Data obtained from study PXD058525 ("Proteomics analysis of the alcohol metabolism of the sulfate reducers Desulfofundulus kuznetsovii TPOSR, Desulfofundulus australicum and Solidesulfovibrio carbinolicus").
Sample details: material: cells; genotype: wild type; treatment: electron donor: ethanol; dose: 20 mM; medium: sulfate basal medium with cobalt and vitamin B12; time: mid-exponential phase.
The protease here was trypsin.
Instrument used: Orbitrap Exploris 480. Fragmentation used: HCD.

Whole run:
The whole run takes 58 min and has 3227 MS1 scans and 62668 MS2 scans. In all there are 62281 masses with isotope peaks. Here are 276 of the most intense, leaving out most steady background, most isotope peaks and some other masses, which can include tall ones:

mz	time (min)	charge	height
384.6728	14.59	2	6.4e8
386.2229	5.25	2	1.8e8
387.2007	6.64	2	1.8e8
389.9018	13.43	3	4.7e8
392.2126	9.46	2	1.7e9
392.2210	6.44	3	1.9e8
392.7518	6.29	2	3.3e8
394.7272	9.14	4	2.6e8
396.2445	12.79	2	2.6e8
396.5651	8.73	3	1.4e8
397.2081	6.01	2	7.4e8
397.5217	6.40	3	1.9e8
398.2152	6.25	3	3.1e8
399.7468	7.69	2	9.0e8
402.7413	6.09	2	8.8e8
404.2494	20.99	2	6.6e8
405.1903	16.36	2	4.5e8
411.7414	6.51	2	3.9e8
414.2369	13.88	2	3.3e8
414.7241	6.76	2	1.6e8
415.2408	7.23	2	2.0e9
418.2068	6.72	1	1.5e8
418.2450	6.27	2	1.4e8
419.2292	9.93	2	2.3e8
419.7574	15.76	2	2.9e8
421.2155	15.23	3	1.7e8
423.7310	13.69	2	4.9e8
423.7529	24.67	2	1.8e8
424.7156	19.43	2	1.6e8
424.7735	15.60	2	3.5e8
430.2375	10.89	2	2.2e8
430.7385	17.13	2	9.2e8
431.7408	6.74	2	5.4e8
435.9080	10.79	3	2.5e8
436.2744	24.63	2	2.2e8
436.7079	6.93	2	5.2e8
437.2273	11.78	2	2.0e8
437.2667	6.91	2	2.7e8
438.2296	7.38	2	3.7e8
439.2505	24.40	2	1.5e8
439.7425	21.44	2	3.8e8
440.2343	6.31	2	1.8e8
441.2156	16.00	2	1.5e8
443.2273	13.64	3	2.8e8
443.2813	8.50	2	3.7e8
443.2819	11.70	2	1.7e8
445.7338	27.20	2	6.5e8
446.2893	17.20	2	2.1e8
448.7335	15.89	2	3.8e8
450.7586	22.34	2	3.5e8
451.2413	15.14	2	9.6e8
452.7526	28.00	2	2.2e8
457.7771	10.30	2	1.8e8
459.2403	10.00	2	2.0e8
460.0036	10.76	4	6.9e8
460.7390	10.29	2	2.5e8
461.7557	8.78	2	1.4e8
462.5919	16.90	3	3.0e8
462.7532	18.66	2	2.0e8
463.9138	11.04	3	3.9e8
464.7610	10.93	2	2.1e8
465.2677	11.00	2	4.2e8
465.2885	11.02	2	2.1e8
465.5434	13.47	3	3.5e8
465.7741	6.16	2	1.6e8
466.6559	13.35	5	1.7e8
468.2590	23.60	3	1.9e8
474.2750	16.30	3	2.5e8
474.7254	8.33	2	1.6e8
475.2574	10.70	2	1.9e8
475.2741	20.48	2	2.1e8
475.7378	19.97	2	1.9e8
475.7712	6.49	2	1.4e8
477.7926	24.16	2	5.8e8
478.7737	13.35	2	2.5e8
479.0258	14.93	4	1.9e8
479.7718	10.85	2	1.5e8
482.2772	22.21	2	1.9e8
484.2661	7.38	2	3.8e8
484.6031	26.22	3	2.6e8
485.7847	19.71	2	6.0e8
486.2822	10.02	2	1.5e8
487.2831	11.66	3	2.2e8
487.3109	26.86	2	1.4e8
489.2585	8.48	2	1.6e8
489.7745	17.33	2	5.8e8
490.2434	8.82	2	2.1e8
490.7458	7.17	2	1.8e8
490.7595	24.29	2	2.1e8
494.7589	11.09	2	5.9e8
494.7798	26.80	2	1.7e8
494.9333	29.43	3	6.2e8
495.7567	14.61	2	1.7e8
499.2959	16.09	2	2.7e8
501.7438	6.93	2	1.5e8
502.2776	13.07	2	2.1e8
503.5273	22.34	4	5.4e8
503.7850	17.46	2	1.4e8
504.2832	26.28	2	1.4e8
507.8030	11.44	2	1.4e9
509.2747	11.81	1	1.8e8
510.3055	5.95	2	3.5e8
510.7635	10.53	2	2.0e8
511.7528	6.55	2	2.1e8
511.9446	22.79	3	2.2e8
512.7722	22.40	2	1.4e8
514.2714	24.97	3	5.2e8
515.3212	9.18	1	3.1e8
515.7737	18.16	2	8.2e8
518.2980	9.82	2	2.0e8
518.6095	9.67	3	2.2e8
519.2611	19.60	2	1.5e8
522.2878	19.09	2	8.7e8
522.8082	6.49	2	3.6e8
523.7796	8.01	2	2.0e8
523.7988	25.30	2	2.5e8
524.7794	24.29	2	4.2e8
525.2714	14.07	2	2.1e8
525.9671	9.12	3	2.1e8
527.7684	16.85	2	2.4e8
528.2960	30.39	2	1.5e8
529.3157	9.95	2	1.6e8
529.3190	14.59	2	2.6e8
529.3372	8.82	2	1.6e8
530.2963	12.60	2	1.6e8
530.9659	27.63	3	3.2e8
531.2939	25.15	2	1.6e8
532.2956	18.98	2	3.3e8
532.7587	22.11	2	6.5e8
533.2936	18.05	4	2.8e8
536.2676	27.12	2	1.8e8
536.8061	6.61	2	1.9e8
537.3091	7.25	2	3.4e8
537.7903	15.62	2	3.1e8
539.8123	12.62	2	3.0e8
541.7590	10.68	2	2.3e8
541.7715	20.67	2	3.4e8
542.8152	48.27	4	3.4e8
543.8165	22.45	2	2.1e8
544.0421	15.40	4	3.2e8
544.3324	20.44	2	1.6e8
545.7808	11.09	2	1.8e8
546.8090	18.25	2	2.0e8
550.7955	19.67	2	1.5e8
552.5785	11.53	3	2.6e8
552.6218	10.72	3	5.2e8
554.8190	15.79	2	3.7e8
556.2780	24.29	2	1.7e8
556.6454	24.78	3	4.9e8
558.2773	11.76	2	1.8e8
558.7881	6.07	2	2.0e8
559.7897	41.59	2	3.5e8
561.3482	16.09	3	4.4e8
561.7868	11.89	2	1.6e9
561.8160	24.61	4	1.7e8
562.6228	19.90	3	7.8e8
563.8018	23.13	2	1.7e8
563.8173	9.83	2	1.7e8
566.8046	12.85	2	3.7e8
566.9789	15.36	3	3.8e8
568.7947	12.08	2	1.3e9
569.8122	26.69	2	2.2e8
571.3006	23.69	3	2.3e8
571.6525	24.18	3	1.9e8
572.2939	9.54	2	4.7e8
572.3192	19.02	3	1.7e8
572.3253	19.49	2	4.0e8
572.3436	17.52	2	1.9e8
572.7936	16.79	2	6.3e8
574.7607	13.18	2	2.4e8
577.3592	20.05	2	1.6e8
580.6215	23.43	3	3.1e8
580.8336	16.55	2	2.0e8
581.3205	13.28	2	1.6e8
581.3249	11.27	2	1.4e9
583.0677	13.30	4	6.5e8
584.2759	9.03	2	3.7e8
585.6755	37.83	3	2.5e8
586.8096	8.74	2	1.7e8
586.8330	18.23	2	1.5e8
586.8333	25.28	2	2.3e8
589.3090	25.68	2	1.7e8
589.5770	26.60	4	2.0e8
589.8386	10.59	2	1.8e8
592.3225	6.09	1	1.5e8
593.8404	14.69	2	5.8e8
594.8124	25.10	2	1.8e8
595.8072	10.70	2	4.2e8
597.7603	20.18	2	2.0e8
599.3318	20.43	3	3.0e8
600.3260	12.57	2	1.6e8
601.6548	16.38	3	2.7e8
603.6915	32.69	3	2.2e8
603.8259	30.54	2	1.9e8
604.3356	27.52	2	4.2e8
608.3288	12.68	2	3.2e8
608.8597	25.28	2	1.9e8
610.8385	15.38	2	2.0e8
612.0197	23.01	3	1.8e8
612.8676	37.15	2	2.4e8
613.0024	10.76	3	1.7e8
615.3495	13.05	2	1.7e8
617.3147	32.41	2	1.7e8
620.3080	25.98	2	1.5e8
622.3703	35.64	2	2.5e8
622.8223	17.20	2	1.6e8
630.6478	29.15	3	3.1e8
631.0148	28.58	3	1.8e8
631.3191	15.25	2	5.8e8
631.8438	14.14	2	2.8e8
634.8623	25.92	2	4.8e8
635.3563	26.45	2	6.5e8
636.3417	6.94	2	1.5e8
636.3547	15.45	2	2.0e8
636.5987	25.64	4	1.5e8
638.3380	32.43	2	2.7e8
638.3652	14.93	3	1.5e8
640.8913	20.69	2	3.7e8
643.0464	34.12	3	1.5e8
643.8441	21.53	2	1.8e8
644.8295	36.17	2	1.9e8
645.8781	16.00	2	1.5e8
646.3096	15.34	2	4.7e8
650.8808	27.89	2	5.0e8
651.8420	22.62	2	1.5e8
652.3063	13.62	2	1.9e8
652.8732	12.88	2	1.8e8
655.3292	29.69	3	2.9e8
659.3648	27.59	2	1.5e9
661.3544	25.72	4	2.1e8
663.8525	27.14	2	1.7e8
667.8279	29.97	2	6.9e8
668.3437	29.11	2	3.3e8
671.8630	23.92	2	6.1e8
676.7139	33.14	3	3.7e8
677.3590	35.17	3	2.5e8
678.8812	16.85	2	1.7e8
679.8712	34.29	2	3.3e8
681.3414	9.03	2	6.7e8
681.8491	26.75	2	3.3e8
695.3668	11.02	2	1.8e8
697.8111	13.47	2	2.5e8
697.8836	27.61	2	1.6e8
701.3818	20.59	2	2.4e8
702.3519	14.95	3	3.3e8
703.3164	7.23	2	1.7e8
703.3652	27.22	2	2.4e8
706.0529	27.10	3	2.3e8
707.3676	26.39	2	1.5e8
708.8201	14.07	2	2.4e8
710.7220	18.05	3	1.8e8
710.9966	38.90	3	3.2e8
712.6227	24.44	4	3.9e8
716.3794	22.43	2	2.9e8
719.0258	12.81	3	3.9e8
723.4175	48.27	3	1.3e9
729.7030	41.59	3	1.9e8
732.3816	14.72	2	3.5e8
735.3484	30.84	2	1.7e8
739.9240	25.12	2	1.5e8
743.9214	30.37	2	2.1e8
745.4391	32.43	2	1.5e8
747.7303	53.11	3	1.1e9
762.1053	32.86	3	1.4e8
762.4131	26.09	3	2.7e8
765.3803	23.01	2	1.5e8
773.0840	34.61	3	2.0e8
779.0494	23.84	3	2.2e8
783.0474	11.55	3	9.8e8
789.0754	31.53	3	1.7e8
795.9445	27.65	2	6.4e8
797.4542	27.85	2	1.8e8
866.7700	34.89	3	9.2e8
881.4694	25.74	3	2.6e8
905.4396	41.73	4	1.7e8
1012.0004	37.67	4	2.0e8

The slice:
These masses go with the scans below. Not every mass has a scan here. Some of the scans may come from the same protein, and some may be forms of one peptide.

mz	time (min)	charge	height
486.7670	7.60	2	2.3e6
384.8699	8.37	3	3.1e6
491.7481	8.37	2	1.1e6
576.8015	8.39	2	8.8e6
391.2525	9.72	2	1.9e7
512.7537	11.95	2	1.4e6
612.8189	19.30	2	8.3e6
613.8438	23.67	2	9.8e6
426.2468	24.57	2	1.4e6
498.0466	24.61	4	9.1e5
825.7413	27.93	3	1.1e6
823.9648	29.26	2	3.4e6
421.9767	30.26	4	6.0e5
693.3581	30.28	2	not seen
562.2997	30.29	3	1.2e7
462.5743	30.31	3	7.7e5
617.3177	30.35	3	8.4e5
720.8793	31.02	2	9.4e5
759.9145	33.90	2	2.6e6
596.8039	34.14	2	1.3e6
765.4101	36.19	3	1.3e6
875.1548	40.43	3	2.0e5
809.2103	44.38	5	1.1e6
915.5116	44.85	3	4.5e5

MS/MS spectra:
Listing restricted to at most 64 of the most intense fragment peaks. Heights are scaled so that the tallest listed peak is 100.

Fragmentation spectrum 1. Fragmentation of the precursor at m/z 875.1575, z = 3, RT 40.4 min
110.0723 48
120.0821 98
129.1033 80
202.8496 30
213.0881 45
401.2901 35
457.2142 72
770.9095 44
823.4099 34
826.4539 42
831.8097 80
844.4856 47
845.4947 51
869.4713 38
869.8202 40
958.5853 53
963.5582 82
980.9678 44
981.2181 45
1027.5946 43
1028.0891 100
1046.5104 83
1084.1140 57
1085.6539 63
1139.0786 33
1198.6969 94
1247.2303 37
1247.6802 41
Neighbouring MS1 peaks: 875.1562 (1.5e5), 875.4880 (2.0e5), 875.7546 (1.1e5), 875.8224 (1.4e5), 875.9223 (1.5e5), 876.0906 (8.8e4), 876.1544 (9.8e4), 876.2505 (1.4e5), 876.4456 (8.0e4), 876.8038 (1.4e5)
Assignments: {"H immonium": 110.0723, "F immonium": 120.0821, "y3": 401.2901, "b4": 457.2142, "y8": 844.4856, "y15-NH3++": 845.4947, "p-NH3+++": 869.4713, "y19++": 1084.1140, "y10": 1085.6539}
Likeliest peptide: MPDLIEFAEKHNLKIASVADLIR
Chance of being right: 60%

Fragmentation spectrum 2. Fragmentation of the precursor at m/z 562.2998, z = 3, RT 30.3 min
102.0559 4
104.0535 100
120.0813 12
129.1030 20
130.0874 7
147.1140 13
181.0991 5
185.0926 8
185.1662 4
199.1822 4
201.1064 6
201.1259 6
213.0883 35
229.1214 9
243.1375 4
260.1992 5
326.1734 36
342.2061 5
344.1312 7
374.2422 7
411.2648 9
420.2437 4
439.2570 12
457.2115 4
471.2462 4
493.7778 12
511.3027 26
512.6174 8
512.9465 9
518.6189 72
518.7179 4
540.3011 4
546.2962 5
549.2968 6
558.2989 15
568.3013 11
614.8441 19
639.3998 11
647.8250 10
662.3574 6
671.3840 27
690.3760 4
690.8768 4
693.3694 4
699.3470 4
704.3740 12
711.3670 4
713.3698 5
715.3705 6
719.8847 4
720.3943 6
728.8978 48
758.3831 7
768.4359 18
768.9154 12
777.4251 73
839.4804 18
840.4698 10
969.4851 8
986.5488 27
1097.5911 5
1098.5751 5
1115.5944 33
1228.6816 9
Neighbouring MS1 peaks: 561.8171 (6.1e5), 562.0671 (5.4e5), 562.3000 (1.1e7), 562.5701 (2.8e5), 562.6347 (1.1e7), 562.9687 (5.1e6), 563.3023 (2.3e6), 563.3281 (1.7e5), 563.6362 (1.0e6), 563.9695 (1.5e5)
Assignments: {"E immonium": 102.0559, "M immonium": 104.0535, "F immonium": 120.0813, "y1-H2O": 129.1030, "y1-NH3": 130.0874, "y1": 147.1140, "PD-CO internal": 185.0926, "a2": 201.1064, "DL-CO internal": 201.1259, "PD internal": 213.0883, "DL internal": 229.1214, "IE internal": 243.1375, "y2": 260.1992, "PDL internal": 326.1734, "DLI internal": 342.2061, "b3": 344.1312, "y3": 374.2422, "y7++": 420.2437, "PDLI internal": 439.2570, "b4": 457.2115, "DLIE internal": 471.2462, "y8++": 493.7778, "y4": 511.3027, "y13+++": 518.6189, "y9-H2O++": 549.2968, "y9++": 558.2989, "PDLIE internal": 568.3013, "y10++": 614.8441, "y5": 639.3998, "y11++": 671.3840, "b6": 699.3470, "PDLIEF internal": 715.3705, "y12++": 728.8978, "y6": 768.4359, "y13-NH3++": 768.9154, "y13++": 777.4251, "y7": 839.4804, "y8": 986.5488, "y9-H2O": 1097.5911, "y9-NH3": 1098.5751, "y9": 1115.5944, "y10": 1228.6816}
Likeliest peptide: MPDLIEFAEKHNLK
Chance of being right: 99%

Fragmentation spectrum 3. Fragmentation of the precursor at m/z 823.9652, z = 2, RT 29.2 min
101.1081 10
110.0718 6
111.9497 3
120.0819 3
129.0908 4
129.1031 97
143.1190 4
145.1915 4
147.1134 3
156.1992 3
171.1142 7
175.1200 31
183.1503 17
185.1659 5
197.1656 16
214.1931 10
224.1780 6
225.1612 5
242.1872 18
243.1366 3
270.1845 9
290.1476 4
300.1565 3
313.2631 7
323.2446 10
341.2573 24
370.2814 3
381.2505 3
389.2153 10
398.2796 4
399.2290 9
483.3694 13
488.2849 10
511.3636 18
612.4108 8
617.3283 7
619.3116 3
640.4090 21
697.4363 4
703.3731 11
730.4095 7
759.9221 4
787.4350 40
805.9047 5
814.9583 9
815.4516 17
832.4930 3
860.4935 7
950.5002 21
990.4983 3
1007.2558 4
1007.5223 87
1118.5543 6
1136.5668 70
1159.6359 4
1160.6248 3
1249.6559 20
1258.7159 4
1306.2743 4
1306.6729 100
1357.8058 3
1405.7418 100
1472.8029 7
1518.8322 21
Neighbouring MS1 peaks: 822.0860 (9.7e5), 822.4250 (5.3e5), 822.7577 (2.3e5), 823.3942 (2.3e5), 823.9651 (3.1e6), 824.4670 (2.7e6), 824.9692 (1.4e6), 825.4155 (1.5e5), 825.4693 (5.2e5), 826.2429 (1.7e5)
Assignments: {"a1": 101.1081, "GL-CO internal": 143.1190, "GL internal": 171.1142, "y1": 175.1200, "a2": 214.1931, "b2-H2O": 224.1780, "b2-NH3": 225.1612, "b2": 242.1872, "LE internal": 243.1366, "IVG internal": 270.1845, "y2": 290.1476, "GLE internal": 300.1565, "a3": 313.2631, "b3-H2O": 323.2446, "b3": 341.2573, "a4": 370.2814, "b4-NH3": 381.2505, "y3": 389.2153, "b4": 398.2796, "VGLE internal": 399.2290, "a5": 483.3694, "y4": 488.2849, "b5": 511.3636, "a6": 612.4108, "y5": 617.3283, "b6": 640.4090, "b7": 697.4363, "y13++": 703.3731, "y6": 730.4095, "y14++": 759.9221, "y7": 787.4350, "p-H2O++": 814.9583, "p-NH3++": 815.4516, "a8": 832.4930, "b8": 860.4935, "y8": 950.5002, "y9-NH3": 990.4983, "y9": 1007.5223, "y10-H2O": 1118.5543, "y10": 1136.5668, "b11": 1159.6359, "y11": 1249.6559, "b12": 1258.7159, "y12": 1306.6729, "y13": 1405.7418, "b14": 1472.8029, "y14": 1518.8322}
Likeliest peptide: KIVGLEGYGLEVVDR
Chance of being right: 99%

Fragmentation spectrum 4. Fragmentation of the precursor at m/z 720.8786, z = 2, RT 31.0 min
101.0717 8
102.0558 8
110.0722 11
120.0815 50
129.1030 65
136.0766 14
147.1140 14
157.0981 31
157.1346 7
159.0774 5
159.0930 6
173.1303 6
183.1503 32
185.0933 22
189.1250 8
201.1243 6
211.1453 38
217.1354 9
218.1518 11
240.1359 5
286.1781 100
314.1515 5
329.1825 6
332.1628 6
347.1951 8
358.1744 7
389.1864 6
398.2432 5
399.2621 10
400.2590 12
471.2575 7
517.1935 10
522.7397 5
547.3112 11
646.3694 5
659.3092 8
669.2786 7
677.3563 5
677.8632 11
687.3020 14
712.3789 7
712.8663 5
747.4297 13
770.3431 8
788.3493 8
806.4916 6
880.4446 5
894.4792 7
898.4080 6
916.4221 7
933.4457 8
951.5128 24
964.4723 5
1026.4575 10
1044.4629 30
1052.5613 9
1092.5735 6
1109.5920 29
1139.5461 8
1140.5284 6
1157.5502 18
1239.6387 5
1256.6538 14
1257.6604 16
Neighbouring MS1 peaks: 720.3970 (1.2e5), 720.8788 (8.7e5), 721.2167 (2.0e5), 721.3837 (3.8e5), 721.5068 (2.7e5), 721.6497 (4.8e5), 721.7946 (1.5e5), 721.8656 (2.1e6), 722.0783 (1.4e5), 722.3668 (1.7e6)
Assignments: {"E immonium": 102.0558, "F immonium": 120.0815, "y1-H2O": 129.1030, "y1": 147.1140, "a2": 157.0981, "b2": 185.0933, "y2-NH3": 201.1243, "y2": 218.1518, "b3-H2O": 314.1515, "y3-H2O": 329.1825, "b3": 332.1628, "y3": 347.1951, "b4": 389.1864, "y5": 547.3112, "y13++": 677.3563, "y7": 747.4297, "y9": 951.5128, "y10": 1052.5613, "y11-NH3": 1092.5735, "y11": 1109.5920, "y12-NH3": 1239.6387, "y12": 1256.6538, "y12 iso1": 1257.6604}
Likeliest peptide: SPFGTGFTVSIEAK
Chance of being right: 99%
Probable second peptide in the scan: SGGDAEGLTQQLPLG (2+), giving y2 189.1250, y3 286.1781, y4 399.2621, b6 517.1935, b8 687.3020, b9 788.3493, b11 1044.4629, b12 1157.5502

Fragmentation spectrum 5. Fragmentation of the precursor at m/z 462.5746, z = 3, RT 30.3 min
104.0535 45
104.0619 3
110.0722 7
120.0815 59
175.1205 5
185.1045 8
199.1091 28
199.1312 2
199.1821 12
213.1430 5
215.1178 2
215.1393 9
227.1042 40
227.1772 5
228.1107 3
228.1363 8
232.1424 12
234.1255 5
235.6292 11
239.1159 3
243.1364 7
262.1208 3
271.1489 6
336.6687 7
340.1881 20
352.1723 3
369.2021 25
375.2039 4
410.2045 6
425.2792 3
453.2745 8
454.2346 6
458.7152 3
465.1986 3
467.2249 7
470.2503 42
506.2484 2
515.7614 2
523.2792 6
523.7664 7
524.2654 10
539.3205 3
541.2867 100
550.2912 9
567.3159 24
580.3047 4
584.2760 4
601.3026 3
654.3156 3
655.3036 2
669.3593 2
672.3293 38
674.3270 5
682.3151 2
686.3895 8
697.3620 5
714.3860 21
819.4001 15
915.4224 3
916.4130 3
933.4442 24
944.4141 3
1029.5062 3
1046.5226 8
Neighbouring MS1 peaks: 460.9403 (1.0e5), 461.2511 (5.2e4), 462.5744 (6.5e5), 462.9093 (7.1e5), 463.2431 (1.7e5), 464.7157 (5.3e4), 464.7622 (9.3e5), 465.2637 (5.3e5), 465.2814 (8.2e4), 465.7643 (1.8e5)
Assignments: {"M immonium": 104.0535, "H immonium": 110.0722, "F immonium": 120.0815, "y1": 175.1205, "y3++": 185.1045, "a2": 199.1091, "II-CO internal": 199.1821, "y2-NH3": 215.1178, "EI-CO internal": 215.1393, "b2": 227.1042, "II internal": 227.1772, "IN internal": 228.1363, "y2": 232.1424, "NF-CO internal": 234.1255, "y4++": 235.6292, "TH internal": 239.1159, "EI internal": 243.1364, "NF internal": 262.1208, "y5++": 271.1489, "y6++": 336.6687, "b3": 340.1881, "y3-NH3": 352.1723, "y3": 369.2021, "INF internal": 375.2039, "y7++": 410.2045, "a4": 425.2792, "b4": 453.2745, "y8-NH3++": 458.7152, "y8++": 467.2249, "y4": 470.2503, "INFM internal": 506.2484, "y5-H2O": 523.2792, "y9++": 523.7664, "y5-NH3": 524.2654, "a5": 539.3205, "y5": 541.2867, "b5-NH3": 550.2912, "b5": 567.3159, "y10++": 580.3047, "y6-H2O": 654.3156, "y6-NH3": 655.3036, "y6": 672.3293, "a6": 686.3895, "b6-NH3": 697.3620, "b6": 714.3860, "y7": 819.4001, "y8-H2O": 915.4224, "y8-NH3": 916.4130, "y8": 933.4442, "y9-NH3": 1029.5062, "y9": 1046.5226}
Likeliest peptide: PEIINFMATHGR
Chance of being right: 99%

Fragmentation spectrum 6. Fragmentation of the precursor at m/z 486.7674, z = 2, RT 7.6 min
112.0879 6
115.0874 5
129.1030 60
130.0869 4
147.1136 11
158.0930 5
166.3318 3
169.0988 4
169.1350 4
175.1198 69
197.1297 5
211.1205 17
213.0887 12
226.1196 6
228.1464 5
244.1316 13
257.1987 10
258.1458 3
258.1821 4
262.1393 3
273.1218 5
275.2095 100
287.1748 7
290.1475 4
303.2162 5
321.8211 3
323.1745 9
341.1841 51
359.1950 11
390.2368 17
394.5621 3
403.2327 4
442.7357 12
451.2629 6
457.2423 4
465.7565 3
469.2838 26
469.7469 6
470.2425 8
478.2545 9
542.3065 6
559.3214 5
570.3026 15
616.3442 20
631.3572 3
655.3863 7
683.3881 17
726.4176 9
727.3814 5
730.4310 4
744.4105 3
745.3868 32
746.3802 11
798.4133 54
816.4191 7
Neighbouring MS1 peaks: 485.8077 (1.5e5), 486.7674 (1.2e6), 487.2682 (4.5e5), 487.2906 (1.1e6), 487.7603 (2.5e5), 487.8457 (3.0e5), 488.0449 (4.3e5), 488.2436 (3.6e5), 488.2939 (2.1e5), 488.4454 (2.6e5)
Assignments: {"R-NH3 immonium": 112.0879, "y1-NH3": 158.0930, "y1": 175.1198, "b2-NH3": 211.1205, "b2": 228.1464, "y2-NH3": 273.1218, "y2": 290.1475, "y3": 403.2327, "y8-NH3++": 442.7357, "p-NH3++": 478.2545, "a6": 542.3065, "y5": 559.3214, "b6": 570.3026, "y6": 616.3442, "b7": 683.3881, "y7-H2O": 727.3814, "y7": 745.3868, "b8": 798.4133}
Likeliest peptide: AREGGVLDR
Chance of being right: 99%

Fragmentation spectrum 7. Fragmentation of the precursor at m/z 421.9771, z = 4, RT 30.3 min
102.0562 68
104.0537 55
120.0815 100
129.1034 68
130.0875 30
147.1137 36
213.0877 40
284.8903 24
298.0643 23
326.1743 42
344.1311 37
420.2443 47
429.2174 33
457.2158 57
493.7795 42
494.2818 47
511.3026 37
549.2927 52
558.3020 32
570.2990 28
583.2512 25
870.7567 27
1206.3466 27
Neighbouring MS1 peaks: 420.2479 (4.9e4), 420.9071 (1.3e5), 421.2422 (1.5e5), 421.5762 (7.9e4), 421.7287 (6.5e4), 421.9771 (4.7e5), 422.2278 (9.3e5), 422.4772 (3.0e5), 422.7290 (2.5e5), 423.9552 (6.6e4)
Same neutral mass as scan 2, at another charge and at about the same time. Shared peaks include that scan's b3, b4, y1, y4, y7++, y8++ and y9++.
Assignments: {"E immonium": 102.0562, "M immonium": 104.0537, "F immonium": 120.0815, "y1-H2O": 129.1034, "y1-NH3": 130.0875, "y1": 147.1137, "PD internal": 213.0877, "PDL internal": 326.1743, "b3": 344.1311, "y7++": 420.2443, "a4": 429.2174, "b4": 457.2158, "y8++": 493.7795, "y4-NH3": 494.2818, "y4": 511.3026, "y9-H2O++": 549.2927, "y9++": 558.3020, "b5": 570.2990}
Likeliest peptide: MPDLIEFAEKHNLK
Chance of being right: 99%

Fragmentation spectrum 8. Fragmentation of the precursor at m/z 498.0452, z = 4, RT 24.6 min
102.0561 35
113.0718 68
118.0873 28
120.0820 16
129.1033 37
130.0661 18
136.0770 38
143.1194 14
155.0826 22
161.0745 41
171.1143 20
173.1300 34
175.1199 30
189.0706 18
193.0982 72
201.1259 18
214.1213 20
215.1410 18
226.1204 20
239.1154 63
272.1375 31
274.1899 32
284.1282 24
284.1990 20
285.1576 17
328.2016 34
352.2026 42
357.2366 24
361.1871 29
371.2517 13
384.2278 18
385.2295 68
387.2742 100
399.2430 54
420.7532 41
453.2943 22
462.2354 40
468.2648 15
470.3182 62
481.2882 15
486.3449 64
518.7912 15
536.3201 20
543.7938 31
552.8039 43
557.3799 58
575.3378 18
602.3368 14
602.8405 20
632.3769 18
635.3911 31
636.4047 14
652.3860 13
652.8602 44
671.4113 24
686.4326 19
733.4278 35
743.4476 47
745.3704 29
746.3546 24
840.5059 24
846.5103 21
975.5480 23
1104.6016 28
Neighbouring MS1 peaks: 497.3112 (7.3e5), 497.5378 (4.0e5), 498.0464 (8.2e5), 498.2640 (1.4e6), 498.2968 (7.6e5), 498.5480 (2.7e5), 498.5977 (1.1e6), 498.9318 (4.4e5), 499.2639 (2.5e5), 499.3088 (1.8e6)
Assignments: {"E immonium": 102.0561, "y1": 175.1199, "b2": 239.1154, "y2": 274.1899, "PGE internal": 284.1282, "ALV internal": 284.1990, "b3": 352.2026, "y3": 387.2742, "y8++": 420.7532, "b9++": 468.2648, "y4": 486.3449, "b5": 536.3201, "y5": 557.3799, "b11++": 575.3378, "b6": 635.3911, "b13++": 652.3860, "y6": 686.4326, "y7": 743.4476, "y8": 840.5059}
Likeliest peptide: THIALVKGDITPGEAVLVR
Chance of being right: 99%

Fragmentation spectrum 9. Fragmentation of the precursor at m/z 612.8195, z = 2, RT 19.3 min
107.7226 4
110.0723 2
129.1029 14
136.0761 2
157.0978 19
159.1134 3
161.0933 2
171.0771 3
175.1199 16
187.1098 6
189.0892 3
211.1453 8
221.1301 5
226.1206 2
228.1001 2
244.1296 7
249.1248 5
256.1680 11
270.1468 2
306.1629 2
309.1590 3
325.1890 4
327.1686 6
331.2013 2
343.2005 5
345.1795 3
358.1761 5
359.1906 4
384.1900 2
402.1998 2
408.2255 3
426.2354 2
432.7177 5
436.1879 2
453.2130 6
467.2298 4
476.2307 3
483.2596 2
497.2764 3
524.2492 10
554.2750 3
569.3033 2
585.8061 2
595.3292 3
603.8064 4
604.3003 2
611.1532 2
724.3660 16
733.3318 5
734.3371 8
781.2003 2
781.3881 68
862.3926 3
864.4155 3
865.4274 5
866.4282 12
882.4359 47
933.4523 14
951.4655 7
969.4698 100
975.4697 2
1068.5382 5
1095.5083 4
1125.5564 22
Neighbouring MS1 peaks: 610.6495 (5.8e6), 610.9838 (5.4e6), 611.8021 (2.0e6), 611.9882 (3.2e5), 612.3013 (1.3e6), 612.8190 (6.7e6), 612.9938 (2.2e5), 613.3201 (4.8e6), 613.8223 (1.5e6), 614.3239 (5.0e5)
Assignments: {"a2": 129.1029, "Y immonium": 136.0761, "b2": 157.0978, "VS-CO internal": 159.1134, "ST-CO internal": 161.0933, "ST-H2O internal": 171.0771, "y1": 175.1199, "VS internal": 187.1098, "ST internal": 189.0892, "GVS-H2O internal": 226.1206, "GVS internal": 244.1296, "b3": 256.1680, "b4-H2O": 325.1890, "b4": 343.2005, "GVST internal": 345.1795, "b5-H2O": 426.2354, "y8-H2O++": 432.7177, "y3-NH3": 436.1879, "y3": 453.2130, "y9-H2O++": 476.2307, "b6-H2O": 483.2596, "y4": 524.2492, "y11-H2O++": 554.2750, "p-H2O++": 603.8064, "p-NH3++": 604.3003, "y6": 724.3660, "y7": 781.3881, "y8": 882.4359, "y9-H2O": 951.4655, "y9": 969.4698, "y10": 1068.5382, "y11": 1125.5564}
Likeliest peptide: VGVSTGISAYDR
Chance of being right: 99%

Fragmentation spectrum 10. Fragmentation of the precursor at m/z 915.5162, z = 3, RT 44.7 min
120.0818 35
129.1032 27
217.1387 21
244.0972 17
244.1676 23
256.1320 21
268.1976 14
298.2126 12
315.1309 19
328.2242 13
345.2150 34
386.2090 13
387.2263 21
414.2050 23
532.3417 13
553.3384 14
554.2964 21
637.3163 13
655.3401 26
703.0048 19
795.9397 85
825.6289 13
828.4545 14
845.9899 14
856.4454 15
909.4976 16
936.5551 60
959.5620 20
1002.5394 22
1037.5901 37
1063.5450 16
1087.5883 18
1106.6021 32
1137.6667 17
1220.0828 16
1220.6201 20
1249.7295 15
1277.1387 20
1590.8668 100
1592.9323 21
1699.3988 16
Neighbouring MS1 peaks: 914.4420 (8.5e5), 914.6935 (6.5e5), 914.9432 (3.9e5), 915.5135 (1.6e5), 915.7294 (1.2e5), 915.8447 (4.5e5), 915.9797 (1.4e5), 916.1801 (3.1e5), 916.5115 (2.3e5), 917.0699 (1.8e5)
Assignments: {"F immonium": 120.0818, "b3-H2O": 256.1320, "ILA internal": 298.2126, "ADGA internal": 315.1309, "TIL internal": 328.2242, "b4": 387.2263, "b6-H2O": 553.3384, "y14++": 795.9397, "y17++": 909.4976, "y8": 936.5551, "y19++": 1002.5394, "y9": 1037.5901, "y21++": 1087.5883, "y11": 1249.7295, "y14": 1590.8668}
Likeliest peptide: ATTILAAVADGAVPEDLVTPGHIFPLR
Chance of being right: 90%

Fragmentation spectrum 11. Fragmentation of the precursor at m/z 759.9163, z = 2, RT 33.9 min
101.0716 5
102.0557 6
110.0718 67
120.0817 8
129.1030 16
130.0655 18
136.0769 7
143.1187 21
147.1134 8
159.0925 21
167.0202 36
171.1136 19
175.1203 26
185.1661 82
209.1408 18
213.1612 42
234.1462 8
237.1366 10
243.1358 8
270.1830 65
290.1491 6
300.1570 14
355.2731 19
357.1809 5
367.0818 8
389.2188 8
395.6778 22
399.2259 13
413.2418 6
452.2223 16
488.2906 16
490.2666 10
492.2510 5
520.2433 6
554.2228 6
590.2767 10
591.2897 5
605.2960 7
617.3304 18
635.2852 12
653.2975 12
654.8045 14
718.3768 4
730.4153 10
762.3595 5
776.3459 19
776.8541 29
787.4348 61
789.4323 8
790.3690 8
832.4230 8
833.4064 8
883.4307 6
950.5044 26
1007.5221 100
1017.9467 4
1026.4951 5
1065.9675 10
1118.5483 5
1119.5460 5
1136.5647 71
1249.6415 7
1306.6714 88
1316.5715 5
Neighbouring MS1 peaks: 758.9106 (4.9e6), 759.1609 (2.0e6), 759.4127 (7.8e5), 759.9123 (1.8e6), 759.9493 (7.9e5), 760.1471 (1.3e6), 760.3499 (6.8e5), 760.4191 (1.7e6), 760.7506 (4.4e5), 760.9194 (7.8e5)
Compared with scan 3, this peptide measures about 128.10 Da lighter. The peaks in common include that scan's y5, y6, y7, y8, y9, y10, y11 and y12. Moved by the same mass: scan 3's b3 to 213.1612 (b2 here), b4 to 270.1830 (b3 here).
Assignments: {"E immonium": 102.0557, "Y immonium": 136.0769, "GL-CO internal": 143.1187, "GL internal": 171.1136, "y1": 175.1203, "a2": 185.1661, "b2": 213.1612, "LE internal": 243.1358, "b3": 270.1830, "y2": 290.1491, "GLE internal": 300.1570, "GLEG internal": 357.1809, "y3": 389.2188, "VGLE internal": 399.2259, "y4": 488.2906, "y5": 617.3304, "y6": 730.4153, "y7": 787.4348, "y8": 950.5044, "y9": 1007.5221, "y10-H2O": 1118.5483, "y10-NH3": 1119.5460, "y10": 1136.5647, "y11": 1249.6415, "y12": 1306.6714}
Likeliest peptide: IVGLEGYGLEVVDR
Chance of being right: 99%

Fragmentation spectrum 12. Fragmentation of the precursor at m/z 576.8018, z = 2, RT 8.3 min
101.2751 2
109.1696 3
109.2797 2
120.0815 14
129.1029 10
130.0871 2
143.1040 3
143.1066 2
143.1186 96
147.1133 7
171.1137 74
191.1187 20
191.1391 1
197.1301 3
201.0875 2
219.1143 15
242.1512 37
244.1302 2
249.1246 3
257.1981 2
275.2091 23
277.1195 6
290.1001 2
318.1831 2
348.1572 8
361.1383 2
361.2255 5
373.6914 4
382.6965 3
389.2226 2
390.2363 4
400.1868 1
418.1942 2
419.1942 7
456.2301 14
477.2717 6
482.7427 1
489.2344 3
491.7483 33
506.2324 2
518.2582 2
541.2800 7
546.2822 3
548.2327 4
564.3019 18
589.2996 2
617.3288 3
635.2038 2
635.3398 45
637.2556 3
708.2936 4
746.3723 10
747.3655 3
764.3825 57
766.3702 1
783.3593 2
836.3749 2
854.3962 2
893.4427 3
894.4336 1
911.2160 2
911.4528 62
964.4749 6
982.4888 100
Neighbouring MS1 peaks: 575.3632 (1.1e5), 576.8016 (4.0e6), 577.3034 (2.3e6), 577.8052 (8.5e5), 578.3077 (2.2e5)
Assignments: {"F immonium": 120.0815, "y1-H2O": 129.1029, "y1-NH3": 130.0871, "a2": 143.1186, "y1": 147.1133, "b2": 171.1137, "AF-CO internal": 191.1187, "EA internal": 201.0875, "AF internal": 219.1143, "b3": 242.1512, "DK internal": 244.1302, "FE-CO internal": 249.1246, "y2-H2O": 257.1981, "y2": 275.2091, "FE internal": 277.1195, "SSD internal": 290.1001, "VAF internal": 318.1831, "AFE internal": 348.1572, "ASSD internal": 361.1383, "a4": 361.2255, "y7-H2O++": 373.6914, "y7++": 382.6965, "b4": 389.2226, "y3": 390.2363, "SSDK internal": 418.1942, "AFEA internal": 419.1942, "y8++": 456.2301, "y4": 477.2717, "y9-H2O++": 482.7427, "y9++": 491.7483, "b5": 518.2582, "y10++": 541.2800, "y5": 564.3019, "b6": 589.2996, "y6-H2O": 617.3288, "y6": 635.3398, "y7-H2O": 746.3723, "y7": 764.3825, "y8-H2O": 893.4427, "y8-NH3": 894.4336, "y8": 911.4528, "y9-H2O": 964.4749, "y9": 982.4888}
Likeliest peptide: AVAFEASSDKK
Chance of being right: 99%

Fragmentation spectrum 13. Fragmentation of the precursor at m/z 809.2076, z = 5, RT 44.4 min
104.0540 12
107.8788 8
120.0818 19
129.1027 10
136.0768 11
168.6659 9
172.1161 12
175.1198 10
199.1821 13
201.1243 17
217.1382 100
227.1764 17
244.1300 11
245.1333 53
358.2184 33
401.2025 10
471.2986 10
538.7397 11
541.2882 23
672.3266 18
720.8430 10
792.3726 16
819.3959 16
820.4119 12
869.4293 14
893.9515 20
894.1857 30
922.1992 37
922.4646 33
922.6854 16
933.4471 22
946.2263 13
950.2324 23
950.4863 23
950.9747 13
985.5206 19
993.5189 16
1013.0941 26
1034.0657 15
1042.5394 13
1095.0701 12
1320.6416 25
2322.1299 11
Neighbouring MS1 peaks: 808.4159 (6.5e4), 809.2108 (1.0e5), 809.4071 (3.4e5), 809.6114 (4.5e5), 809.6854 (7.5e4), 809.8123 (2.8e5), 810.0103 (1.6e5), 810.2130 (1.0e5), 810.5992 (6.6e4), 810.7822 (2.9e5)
Compared with scan 5, the neutral mass is about 2656.30 Da heavier. The peaks in common include scan 5's y1, y5, y6, y7 and y8.
Assignments: {"M immonium": 104.0540, "F immonium": 120.0818, "y1": 175.1198, "II-CO internal": 199.1821, "TV internal": 201.1243, "a2": 217.1382, "II internal": 227.1764, "b2": 245.1333, "b3": 358.2184, "y7-H2O++": 401.2025, "b4": 471.2986, "y5": 541.2882, "y6": 672.3266, "y7": 819.3959, "y8": 933.4471, "b24-NH3++": 1320.6416}
Likeliest peptide: MIILVDDEDRENEGDLTVAAEKVTPEIINFMATHGR
Chance of being right: 90%

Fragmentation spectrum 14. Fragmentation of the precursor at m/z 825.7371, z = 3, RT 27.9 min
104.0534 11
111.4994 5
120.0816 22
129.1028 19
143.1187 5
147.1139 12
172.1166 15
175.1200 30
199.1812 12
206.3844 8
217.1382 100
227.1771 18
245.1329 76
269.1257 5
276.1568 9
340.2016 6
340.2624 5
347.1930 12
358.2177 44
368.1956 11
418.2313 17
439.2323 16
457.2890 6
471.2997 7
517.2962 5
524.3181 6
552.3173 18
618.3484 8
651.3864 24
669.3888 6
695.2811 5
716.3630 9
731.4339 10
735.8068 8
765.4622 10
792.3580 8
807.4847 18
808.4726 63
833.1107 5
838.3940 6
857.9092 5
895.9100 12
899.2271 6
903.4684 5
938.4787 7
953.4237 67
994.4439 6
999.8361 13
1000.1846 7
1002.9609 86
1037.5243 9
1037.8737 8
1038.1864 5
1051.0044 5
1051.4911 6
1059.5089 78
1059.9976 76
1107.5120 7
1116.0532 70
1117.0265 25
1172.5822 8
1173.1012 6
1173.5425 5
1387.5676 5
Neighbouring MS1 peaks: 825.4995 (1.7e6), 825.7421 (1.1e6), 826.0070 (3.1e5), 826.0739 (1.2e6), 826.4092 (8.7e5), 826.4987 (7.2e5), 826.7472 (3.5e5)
Compared with scan 13, this peptide measures about 1566.81 Da lighter. The peaks in common include that scan's b2, b3 and b4.
Assignments: {"M immonium": 104.0534, "y1-H2O": 129.1028, "y1": 147.1139, "II-CO internal": 199.1812, "a2": 217.1382, "II internal": 227.1771, "b2": 245.1329, "y2": 276.1568, "b3-H2O": 340.2016, "IIL internal": 340.2624, "y3": 347.1930, "b3": 358.2177, "y4": 418.2313, "b4": 471.2997, "y5": 517.2962, "y6": 618.3484, "y13++": 716.3630, "y7": 731.4339, "y15++": 838.3940, "y16++": 895.9100, "y9": 903.4684, "y17++": 953.4237, "y18-NH3++": 994.4439, "y18++": 1002.9609, "y19++": 1059.5089, "y20-NH3++": 1107.5120, "y20++": 1116.0532, "y21++": 1172.5822}
Likeliest peptide: MIILVDDEDRENEGDLTVAAEK
Chance of being right: 99%

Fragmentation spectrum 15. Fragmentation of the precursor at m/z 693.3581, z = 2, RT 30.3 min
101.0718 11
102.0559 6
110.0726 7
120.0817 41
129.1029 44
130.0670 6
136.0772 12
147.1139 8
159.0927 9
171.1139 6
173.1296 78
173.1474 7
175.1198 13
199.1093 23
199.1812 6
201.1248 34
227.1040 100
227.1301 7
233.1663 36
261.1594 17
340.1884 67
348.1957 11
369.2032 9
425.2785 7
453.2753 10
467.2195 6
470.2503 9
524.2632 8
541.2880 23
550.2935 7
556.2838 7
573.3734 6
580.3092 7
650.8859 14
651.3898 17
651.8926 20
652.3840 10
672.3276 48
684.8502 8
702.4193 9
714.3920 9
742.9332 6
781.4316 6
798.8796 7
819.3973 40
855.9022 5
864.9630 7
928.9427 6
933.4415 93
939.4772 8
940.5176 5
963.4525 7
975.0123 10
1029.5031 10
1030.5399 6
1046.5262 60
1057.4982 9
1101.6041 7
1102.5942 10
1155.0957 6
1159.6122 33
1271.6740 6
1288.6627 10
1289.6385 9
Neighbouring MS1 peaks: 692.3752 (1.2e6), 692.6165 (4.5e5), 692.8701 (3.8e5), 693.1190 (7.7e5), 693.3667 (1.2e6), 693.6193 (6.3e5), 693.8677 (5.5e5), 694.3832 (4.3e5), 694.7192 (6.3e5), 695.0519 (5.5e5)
The same neutral mass as scan 5, at another charge and at about the same time. The peaks in common include that scan's y4, y5, y6, y7, y8, y8++, y9 and y10++.
Assignments: {"E immonium": 102.0559, "H immonium": 110.0726, "F immonium": 120.0817, "y1": 175.1198, "a2": 199.1093, "b2": 227.1040, "b3": 340.1884, "y3": 369.2032, "a4": 425.2785, "b4": 453.2753, "y8++": 467.2195, "y4": 470.2503, "y5-NH3": 524.2632, "y5": 541.2880, "b5-NH3": 550.2935, "y10++": 580.3092, "y6": 672.3276, "p-NH3++": 684.8502, "b6": 714.3920, "y7": 819.3973, "y8": 933.4415, "y9-NH3": 1029.5031, "y9": 1046.5262, "y10": 1159.6122, "y11": 1288.6627}
Likeliest peptide: PEIINFMATHGR
Chance of being right: 99%

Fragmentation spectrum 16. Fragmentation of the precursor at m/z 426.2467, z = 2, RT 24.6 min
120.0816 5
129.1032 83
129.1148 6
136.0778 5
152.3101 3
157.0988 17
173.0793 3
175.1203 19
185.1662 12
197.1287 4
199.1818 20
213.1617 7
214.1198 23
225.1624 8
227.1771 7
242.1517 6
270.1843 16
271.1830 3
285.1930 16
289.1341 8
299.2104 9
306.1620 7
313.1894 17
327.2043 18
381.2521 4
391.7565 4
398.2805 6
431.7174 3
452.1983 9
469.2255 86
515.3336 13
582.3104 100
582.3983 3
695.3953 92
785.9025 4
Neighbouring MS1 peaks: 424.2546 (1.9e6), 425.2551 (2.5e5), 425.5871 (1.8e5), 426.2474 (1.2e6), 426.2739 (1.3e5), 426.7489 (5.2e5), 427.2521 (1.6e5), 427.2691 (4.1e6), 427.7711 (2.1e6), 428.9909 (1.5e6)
Assignments: {"a2": 129.1032, "R immonium": 129.1148, "Y immonium": 136.0778, "b2": 157.0988, "y1": 175.1203, "VI-CO internal": 185.1662, "IL-CO internal": 199.1818, "VI internal": 213.1617, "IL internal": 227.1771, "b3": 270.1843, "y2-NH3": 289.1341, "y2": 306.1620, "y3-NH3": 452.1983, "y3": 469.2255, "y4": 582.3104, "y5": 695.3953}
Likeliest peptide: GVILYMR
Chance of being right: 90%
Not ruled out: GVLLYMR [5%]
The sequence fits with Ile and with Leu.

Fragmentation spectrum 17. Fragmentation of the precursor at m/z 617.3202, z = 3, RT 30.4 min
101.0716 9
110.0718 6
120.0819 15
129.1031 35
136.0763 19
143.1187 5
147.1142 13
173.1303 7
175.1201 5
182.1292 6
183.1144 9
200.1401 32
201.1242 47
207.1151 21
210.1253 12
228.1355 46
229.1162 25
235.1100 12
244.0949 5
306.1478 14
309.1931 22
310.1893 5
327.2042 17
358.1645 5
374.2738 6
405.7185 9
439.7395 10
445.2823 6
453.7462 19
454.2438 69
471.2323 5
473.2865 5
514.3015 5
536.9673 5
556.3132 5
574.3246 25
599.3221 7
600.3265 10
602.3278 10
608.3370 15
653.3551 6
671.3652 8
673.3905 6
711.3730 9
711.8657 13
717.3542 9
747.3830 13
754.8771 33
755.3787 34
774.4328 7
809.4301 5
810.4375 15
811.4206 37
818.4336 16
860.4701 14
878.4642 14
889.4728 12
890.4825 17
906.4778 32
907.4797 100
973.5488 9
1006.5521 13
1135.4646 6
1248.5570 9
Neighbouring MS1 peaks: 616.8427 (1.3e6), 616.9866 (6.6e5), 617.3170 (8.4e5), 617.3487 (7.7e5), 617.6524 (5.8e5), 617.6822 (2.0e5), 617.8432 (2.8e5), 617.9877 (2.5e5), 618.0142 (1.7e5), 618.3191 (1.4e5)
Assignments: {"Q immonium": 101.0716, "y1-H2O": 129.1031, "Y immonium": 136.0763, "y1": 147.1142, "a2": 207.1151, "b2": 235.1100, "b3": 306.1478, "y4": 445.2823, "y5-H2O": 556.3132, "y5": 574.3246, "y6": 673.3905, "y8": 889.4728, "y8 iso1": 890.4825}
Likeliest peptide: AYALQDQGLDTVEANLK picked at isotope +1
Chance of being right: 90%

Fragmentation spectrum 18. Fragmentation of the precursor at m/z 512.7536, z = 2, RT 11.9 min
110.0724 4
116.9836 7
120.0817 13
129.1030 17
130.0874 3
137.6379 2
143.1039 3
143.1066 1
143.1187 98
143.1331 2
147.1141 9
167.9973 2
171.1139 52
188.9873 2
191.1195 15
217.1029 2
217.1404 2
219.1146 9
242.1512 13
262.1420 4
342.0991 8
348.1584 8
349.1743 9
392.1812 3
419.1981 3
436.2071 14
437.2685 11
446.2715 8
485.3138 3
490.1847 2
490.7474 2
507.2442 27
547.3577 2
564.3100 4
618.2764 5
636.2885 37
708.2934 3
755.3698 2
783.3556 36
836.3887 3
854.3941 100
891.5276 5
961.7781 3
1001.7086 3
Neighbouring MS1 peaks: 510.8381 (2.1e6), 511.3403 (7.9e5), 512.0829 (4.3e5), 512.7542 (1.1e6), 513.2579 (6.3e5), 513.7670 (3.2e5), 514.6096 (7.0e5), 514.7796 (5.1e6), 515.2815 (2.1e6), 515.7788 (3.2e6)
Compared with scan 12, the neutral mass is about 128.10 Da lighter. The peaks in common include scan 12's b2, b3 and y1. Shifted by that mass: scan 12's y3 to 262.1420 (y2 here), y4 to 349.1743 (y3 here), y5 to 436.2071 (y4 here), y6 to 507.2442 (y5 here), y7 to 636.2885 (y6 here).
Assignments: {"F immonium": 120.0817, "y1-H2O": 129.1030, "y1-NH3": 130.0874, "a2": 143.1187, "y1": 147.1141, "b2": 171.1139, "AF-CO internal": 191.1195, "AF internal": 219.1146, "b3": 242.1512, "y2": 262.1420, "AFE internal": 348.1584, "y3": 349.1743, "y7++": 392.1812, "AFEA internal": 419.1981, "y4": 436.2071, "y5": 507.2442, "y6-H2O": 618.2764, "y6": 636.2885, "y7": 783.3556, "y8-H2O": 836.3887, "y8": 854.3941}
Likeliest peptide: AVAFEASSDK
Chance of being right: 99%

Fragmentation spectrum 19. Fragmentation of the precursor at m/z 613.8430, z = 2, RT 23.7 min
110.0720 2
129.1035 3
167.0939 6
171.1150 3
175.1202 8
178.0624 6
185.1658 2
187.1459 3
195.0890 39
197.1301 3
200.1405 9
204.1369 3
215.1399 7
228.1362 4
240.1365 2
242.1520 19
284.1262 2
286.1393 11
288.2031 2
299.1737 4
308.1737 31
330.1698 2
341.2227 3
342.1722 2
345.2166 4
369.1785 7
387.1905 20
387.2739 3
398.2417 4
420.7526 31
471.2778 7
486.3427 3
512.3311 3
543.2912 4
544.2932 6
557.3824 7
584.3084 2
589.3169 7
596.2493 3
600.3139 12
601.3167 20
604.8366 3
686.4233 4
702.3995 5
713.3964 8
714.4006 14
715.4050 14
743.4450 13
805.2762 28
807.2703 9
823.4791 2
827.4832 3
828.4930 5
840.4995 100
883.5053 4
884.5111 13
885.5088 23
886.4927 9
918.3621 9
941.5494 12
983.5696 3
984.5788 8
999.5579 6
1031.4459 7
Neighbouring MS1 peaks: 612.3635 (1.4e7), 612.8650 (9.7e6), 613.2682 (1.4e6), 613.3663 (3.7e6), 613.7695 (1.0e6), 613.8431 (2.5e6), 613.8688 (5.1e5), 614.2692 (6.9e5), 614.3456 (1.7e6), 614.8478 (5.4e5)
Against scan 8, the neutral mass is about 762.48 Da lighter. Shared peaks include scan 8's y1, y3, y4, y5, y6, y7, y8 and y8++.
Assignments: {"y1": 175.1202, "PGE internal": 284.1262, "b3": 286.1393, "DIT internal": 330.1698, "b4-H2O": 369.1785, "b4": 387.1905, "y3": 387.2739, "y8++": 420.7526, "y9++": 471.2778, "y4": 486.3427, "y5": 557.3824, "p-H2O++": 604.8366, "y6": 686.4233, "y7": 743.4450, "y8-NH3": 823.4791, "y8": 840.4995, "y9": 941.5494}
Likeliest peptide: GDITPGEAVLVR
Chance of being right: 99%
Probable second peptide in the scan: GAIVGIIGPNGAGK (2+), giving y2 204.1369, b3 242.1520, b4 341.2227, b5 398.2417, y6 543.2912, y7 600.3139, y8 713.3964, y10 883.5053

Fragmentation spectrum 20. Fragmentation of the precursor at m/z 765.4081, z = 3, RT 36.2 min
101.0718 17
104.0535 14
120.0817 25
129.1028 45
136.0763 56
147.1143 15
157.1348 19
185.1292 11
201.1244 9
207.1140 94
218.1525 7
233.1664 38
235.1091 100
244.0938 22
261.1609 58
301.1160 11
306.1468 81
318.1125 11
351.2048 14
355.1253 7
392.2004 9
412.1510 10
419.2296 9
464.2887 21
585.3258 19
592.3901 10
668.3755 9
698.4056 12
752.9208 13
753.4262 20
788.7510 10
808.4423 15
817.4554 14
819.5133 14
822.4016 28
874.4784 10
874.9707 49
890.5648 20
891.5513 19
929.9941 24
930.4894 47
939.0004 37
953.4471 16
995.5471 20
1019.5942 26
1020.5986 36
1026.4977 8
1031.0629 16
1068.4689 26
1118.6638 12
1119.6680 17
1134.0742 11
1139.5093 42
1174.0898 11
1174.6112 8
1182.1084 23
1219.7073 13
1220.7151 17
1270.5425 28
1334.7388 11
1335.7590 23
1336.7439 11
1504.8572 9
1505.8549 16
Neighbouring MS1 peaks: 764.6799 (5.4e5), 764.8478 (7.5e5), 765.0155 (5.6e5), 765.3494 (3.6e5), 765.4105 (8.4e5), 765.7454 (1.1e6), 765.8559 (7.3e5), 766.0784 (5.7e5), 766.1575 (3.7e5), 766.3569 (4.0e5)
Assignments: {"Q immonium": 101.0718, "F immonium": 120.0817, "y1-H2O": 129.1028, "Y immonium": 136.0763, "y1": 147.1143, "a2": 207.1140, "b2": 235.1091, "DQG internal": 301.1160, "b3": 306.1468, "y3": 351.2048, "b4": 419.2296, "y4": 464.2887, "y5": 592.3901, "y14++": 752.9208, "y14++ iso1": 753.4262, "y15-NH3++": 808.4423, "y7": 819.5133, "y16++": 874.4784, "y17-NH3++": 929.9941, "y17-NH3++ iso1": 930.4894, "y9": 1019.5942, "y10": 1118.6638, "y10 iso1": 1119.6680, "y11": 1219.7073, "y11 iso1": 1220.7151, "y12": 1334.7388, "y14": 1504.8572}
Likeliest peptide: AYALQDQGLDTVEANLKLGFK
Chance of being right: 99%
Probable second peptide in the scan: LFMADMGDFDAVAK (2+), giving y2 218.1525, b2 261.1609, b3 392.2004, y8 822.4016, y9 953.4471, y10 1068.4689, y11 1139.5093

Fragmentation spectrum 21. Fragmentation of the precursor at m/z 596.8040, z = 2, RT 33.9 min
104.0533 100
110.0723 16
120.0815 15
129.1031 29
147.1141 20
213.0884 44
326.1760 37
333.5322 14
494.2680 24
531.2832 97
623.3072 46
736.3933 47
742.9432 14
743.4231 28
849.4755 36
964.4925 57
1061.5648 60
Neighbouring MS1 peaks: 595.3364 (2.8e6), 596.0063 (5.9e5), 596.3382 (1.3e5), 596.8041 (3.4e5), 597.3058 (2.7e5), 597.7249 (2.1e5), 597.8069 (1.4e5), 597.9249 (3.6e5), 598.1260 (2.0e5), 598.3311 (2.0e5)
Compared with scan 2, this peptide measures about 492.28 Da lighter. Recurring here: that scan's y1. Shifted by that mass, divided by the ion's charge: that scan's y8 to 494.2680 (y4 here), y9 to 623.3072 (y5 here), y10 to 736.3933 (y6 here), y13++ to 531.2832 (y9++ here).
Assignments: {"M immonium": 104.0533, "F immonium": 120.0815, "y1-H2O": 129.1031, "y1": 147.1141, "PD internal": 213.0884, "PDL internal": 326.1760, "y4": 494.2680, "y9++": 531.2832, "y5": 623.3072, "y6": 736.3933, "y7": 849.4755, "y8": 964.4925, "y9": 1061.5648}
Likeliest peptide: MPDLIEFAEK
Chance of being right: 99%

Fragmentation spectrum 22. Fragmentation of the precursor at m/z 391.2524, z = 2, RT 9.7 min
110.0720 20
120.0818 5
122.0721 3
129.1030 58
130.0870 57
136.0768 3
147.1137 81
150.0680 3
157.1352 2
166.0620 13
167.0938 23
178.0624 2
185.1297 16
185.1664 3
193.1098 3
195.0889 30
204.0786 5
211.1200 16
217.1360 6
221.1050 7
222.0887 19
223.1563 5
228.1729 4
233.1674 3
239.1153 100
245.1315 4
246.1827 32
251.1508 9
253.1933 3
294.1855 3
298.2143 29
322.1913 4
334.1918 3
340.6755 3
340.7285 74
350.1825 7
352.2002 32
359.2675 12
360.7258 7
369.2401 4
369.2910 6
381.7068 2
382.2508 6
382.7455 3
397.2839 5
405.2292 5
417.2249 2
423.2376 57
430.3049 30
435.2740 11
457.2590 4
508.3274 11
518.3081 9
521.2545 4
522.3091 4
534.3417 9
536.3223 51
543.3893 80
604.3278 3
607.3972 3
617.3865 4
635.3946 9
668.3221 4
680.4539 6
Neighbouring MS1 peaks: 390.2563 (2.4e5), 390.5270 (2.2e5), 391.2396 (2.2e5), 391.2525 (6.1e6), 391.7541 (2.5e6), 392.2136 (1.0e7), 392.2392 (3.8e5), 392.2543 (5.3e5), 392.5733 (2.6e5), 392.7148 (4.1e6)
Against scan 8, the neutral mass is about 1207.66 Da lighter. Shared peaks include scan 8's b2, b3, b5 and b6.
Assignments: {"H immonium": 110.0720, "y1-H2O": 129.1030, "y1-NH3": 130.0870, "y1": 147.1137, "IA-CO internal": 157.1352, "IA internal": 185.1297, "a2": 211.1200, "b2-H2O": 221.1050, "HI-CO internal": 223.1563, "y2-H2O": 228.1729, "b2": 239.1153, "y2": 246.1827, "HI internal": 251.1508, "IAL internal": 298.2143, "HIA internal": 322.1913, "b3-H2O": 334.1918, "y6++": 340.7285, "b3": 352.2002, "y3": 359.2675, "p-H2O++": 382.2508, "IALV internal": 397.2839, "b4-H2O": 405.2292, "b4": 423.2376, "y4": 430.3049, "HIAL internal": 435.2740, "a5": 508.3274, "b5-H2O": 518.3081, "b5": 536.3223, "y5": 543.3893, "a6": 607.3972, "b6-H2O": 617.3865, "b6": 635.3946, "y6": 680.4539}
Likeliest peptide: THIALVK
Chance of being right: 99%

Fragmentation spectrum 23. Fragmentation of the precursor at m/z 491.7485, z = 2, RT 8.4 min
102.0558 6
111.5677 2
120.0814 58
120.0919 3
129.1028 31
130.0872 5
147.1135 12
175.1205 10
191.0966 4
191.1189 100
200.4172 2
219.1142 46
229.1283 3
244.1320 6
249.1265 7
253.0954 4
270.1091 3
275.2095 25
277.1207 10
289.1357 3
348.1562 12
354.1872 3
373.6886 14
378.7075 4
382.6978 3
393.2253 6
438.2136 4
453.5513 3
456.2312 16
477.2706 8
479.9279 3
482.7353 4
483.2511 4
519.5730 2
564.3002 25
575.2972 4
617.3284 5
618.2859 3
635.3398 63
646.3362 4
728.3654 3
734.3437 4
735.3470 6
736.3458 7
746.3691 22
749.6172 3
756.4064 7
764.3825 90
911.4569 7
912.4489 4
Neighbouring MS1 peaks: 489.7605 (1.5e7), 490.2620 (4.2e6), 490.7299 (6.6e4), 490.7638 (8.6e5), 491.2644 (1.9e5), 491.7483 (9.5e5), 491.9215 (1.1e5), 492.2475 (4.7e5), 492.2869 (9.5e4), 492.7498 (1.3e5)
Relative to scan 12, this peptide measures about 170.11 Da lighter. The two peak together, so the shorter may have broken off the longer in the ion source. Shared peaks include scan 12's y2, y4, y5, y6, y7, y7++, y8 and y8++. Moved by the same mass: scan 12's b4 to 219.1142 (b2 here), b5 to 348.1562 (b3 here).
Assignments: {"E immonium": 102.0558, "F immonium": 120.0814, "y1-H2O": 129.1028, "y1-NH3": 130.0872, "y1": 147.1135, "a2": 191.1189, "b2": 219.1142, "DK internal": 244.1320, "FE-CO internal": 249.1265, "y2": 275.2095, "FE internal": 277.1207, "b3": 348.1562, "y7-H2O++": 373.6886, "y7++": 382.6978, "y8++": 456.2312, "y4": 477.2706, "y5": 564.3002, "y6-H2O": 617.3284, "y6": 635.3398, "y7-H2O": 746.3691, "y7": 764.3825, "y8": 911.4569}
Likeliest peptide: AFEASSDKK
Chance of being right: 99%

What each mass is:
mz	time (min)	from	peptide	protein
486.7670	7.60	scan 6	AREGGVLDR	ribBA
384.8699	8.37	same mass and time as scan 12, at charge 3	AVAFEASSDKK	ribBA
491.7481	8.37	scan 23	AFEASSDKK	ribBA
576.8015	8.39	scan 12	AVAFEASSDKK	ribBA
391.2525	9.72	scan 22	THIALVK	ribBA
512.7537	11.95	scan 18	AVAFEASSDK	ribBA
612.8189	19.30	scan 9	VGVSTGISAYDR	ribBA
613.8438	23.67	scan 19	GDITPGEAVLVR	ribBA
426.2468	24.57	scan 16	GVILYMR	ribBA
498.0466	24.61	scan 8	THIALVKGDITPGEAVLVR	ribBA
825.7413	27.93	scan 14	MIILVDDEDRENEGDLTVAAEK	ribBA
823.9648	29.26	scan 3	KIVGLEGYGLEVVDR	ribBA
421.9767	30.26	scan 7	MPDLIEFAEKHNLK	ribBA
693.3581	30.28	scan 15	PEIINFMATHGR	ribBA
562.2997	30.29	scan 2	MPDLIEFAEKHNLK	ribBA
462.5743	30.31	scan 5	PEIINFMATHGR	ribBA
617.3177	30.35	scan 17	AYALQDQGLDTVEANLK picked at isotope +1	ribBA
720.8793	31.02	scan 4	SPFGTGFTVSIEAK	ribBA
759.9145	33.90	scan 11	IVGLEGYGLEVVDR	ribBA
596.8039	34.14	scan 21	MPDLIEFAEK	ribBA
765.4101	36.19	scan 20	AYALQDQGLDTVEANLKLGFK	ribBA
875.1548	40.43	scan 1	MPDLIEFAEKHNLKIASVADLIR (uncertain)	ribBA, if the peptide is right
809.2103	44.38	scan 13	MIILVDDEDRENEGDLTVAAEKVTPEIINFMATHGR	ribBA
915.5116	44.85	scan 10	ATTILAAVADGAVPEDLVTPGHIFPLR	ribBA

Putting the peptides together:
- Scans 2, 3, 4, 5, 6, 7, 8, 9, 10, 11, 12, 13, 14, 15, 16, 17, 18, 19, 20, 21, 22 and 23: 20 peptides of Riboflavin biosynthesis protein RibBA (ribBA, A0A4P6HU99, Solidesulfovibrio carbinolicus). These scans cover residues 18-53, 79-140, 175-188, 224-253, 288-294, 308-328 and 358-372 of its 409 residues. Scan 1 may belong here too.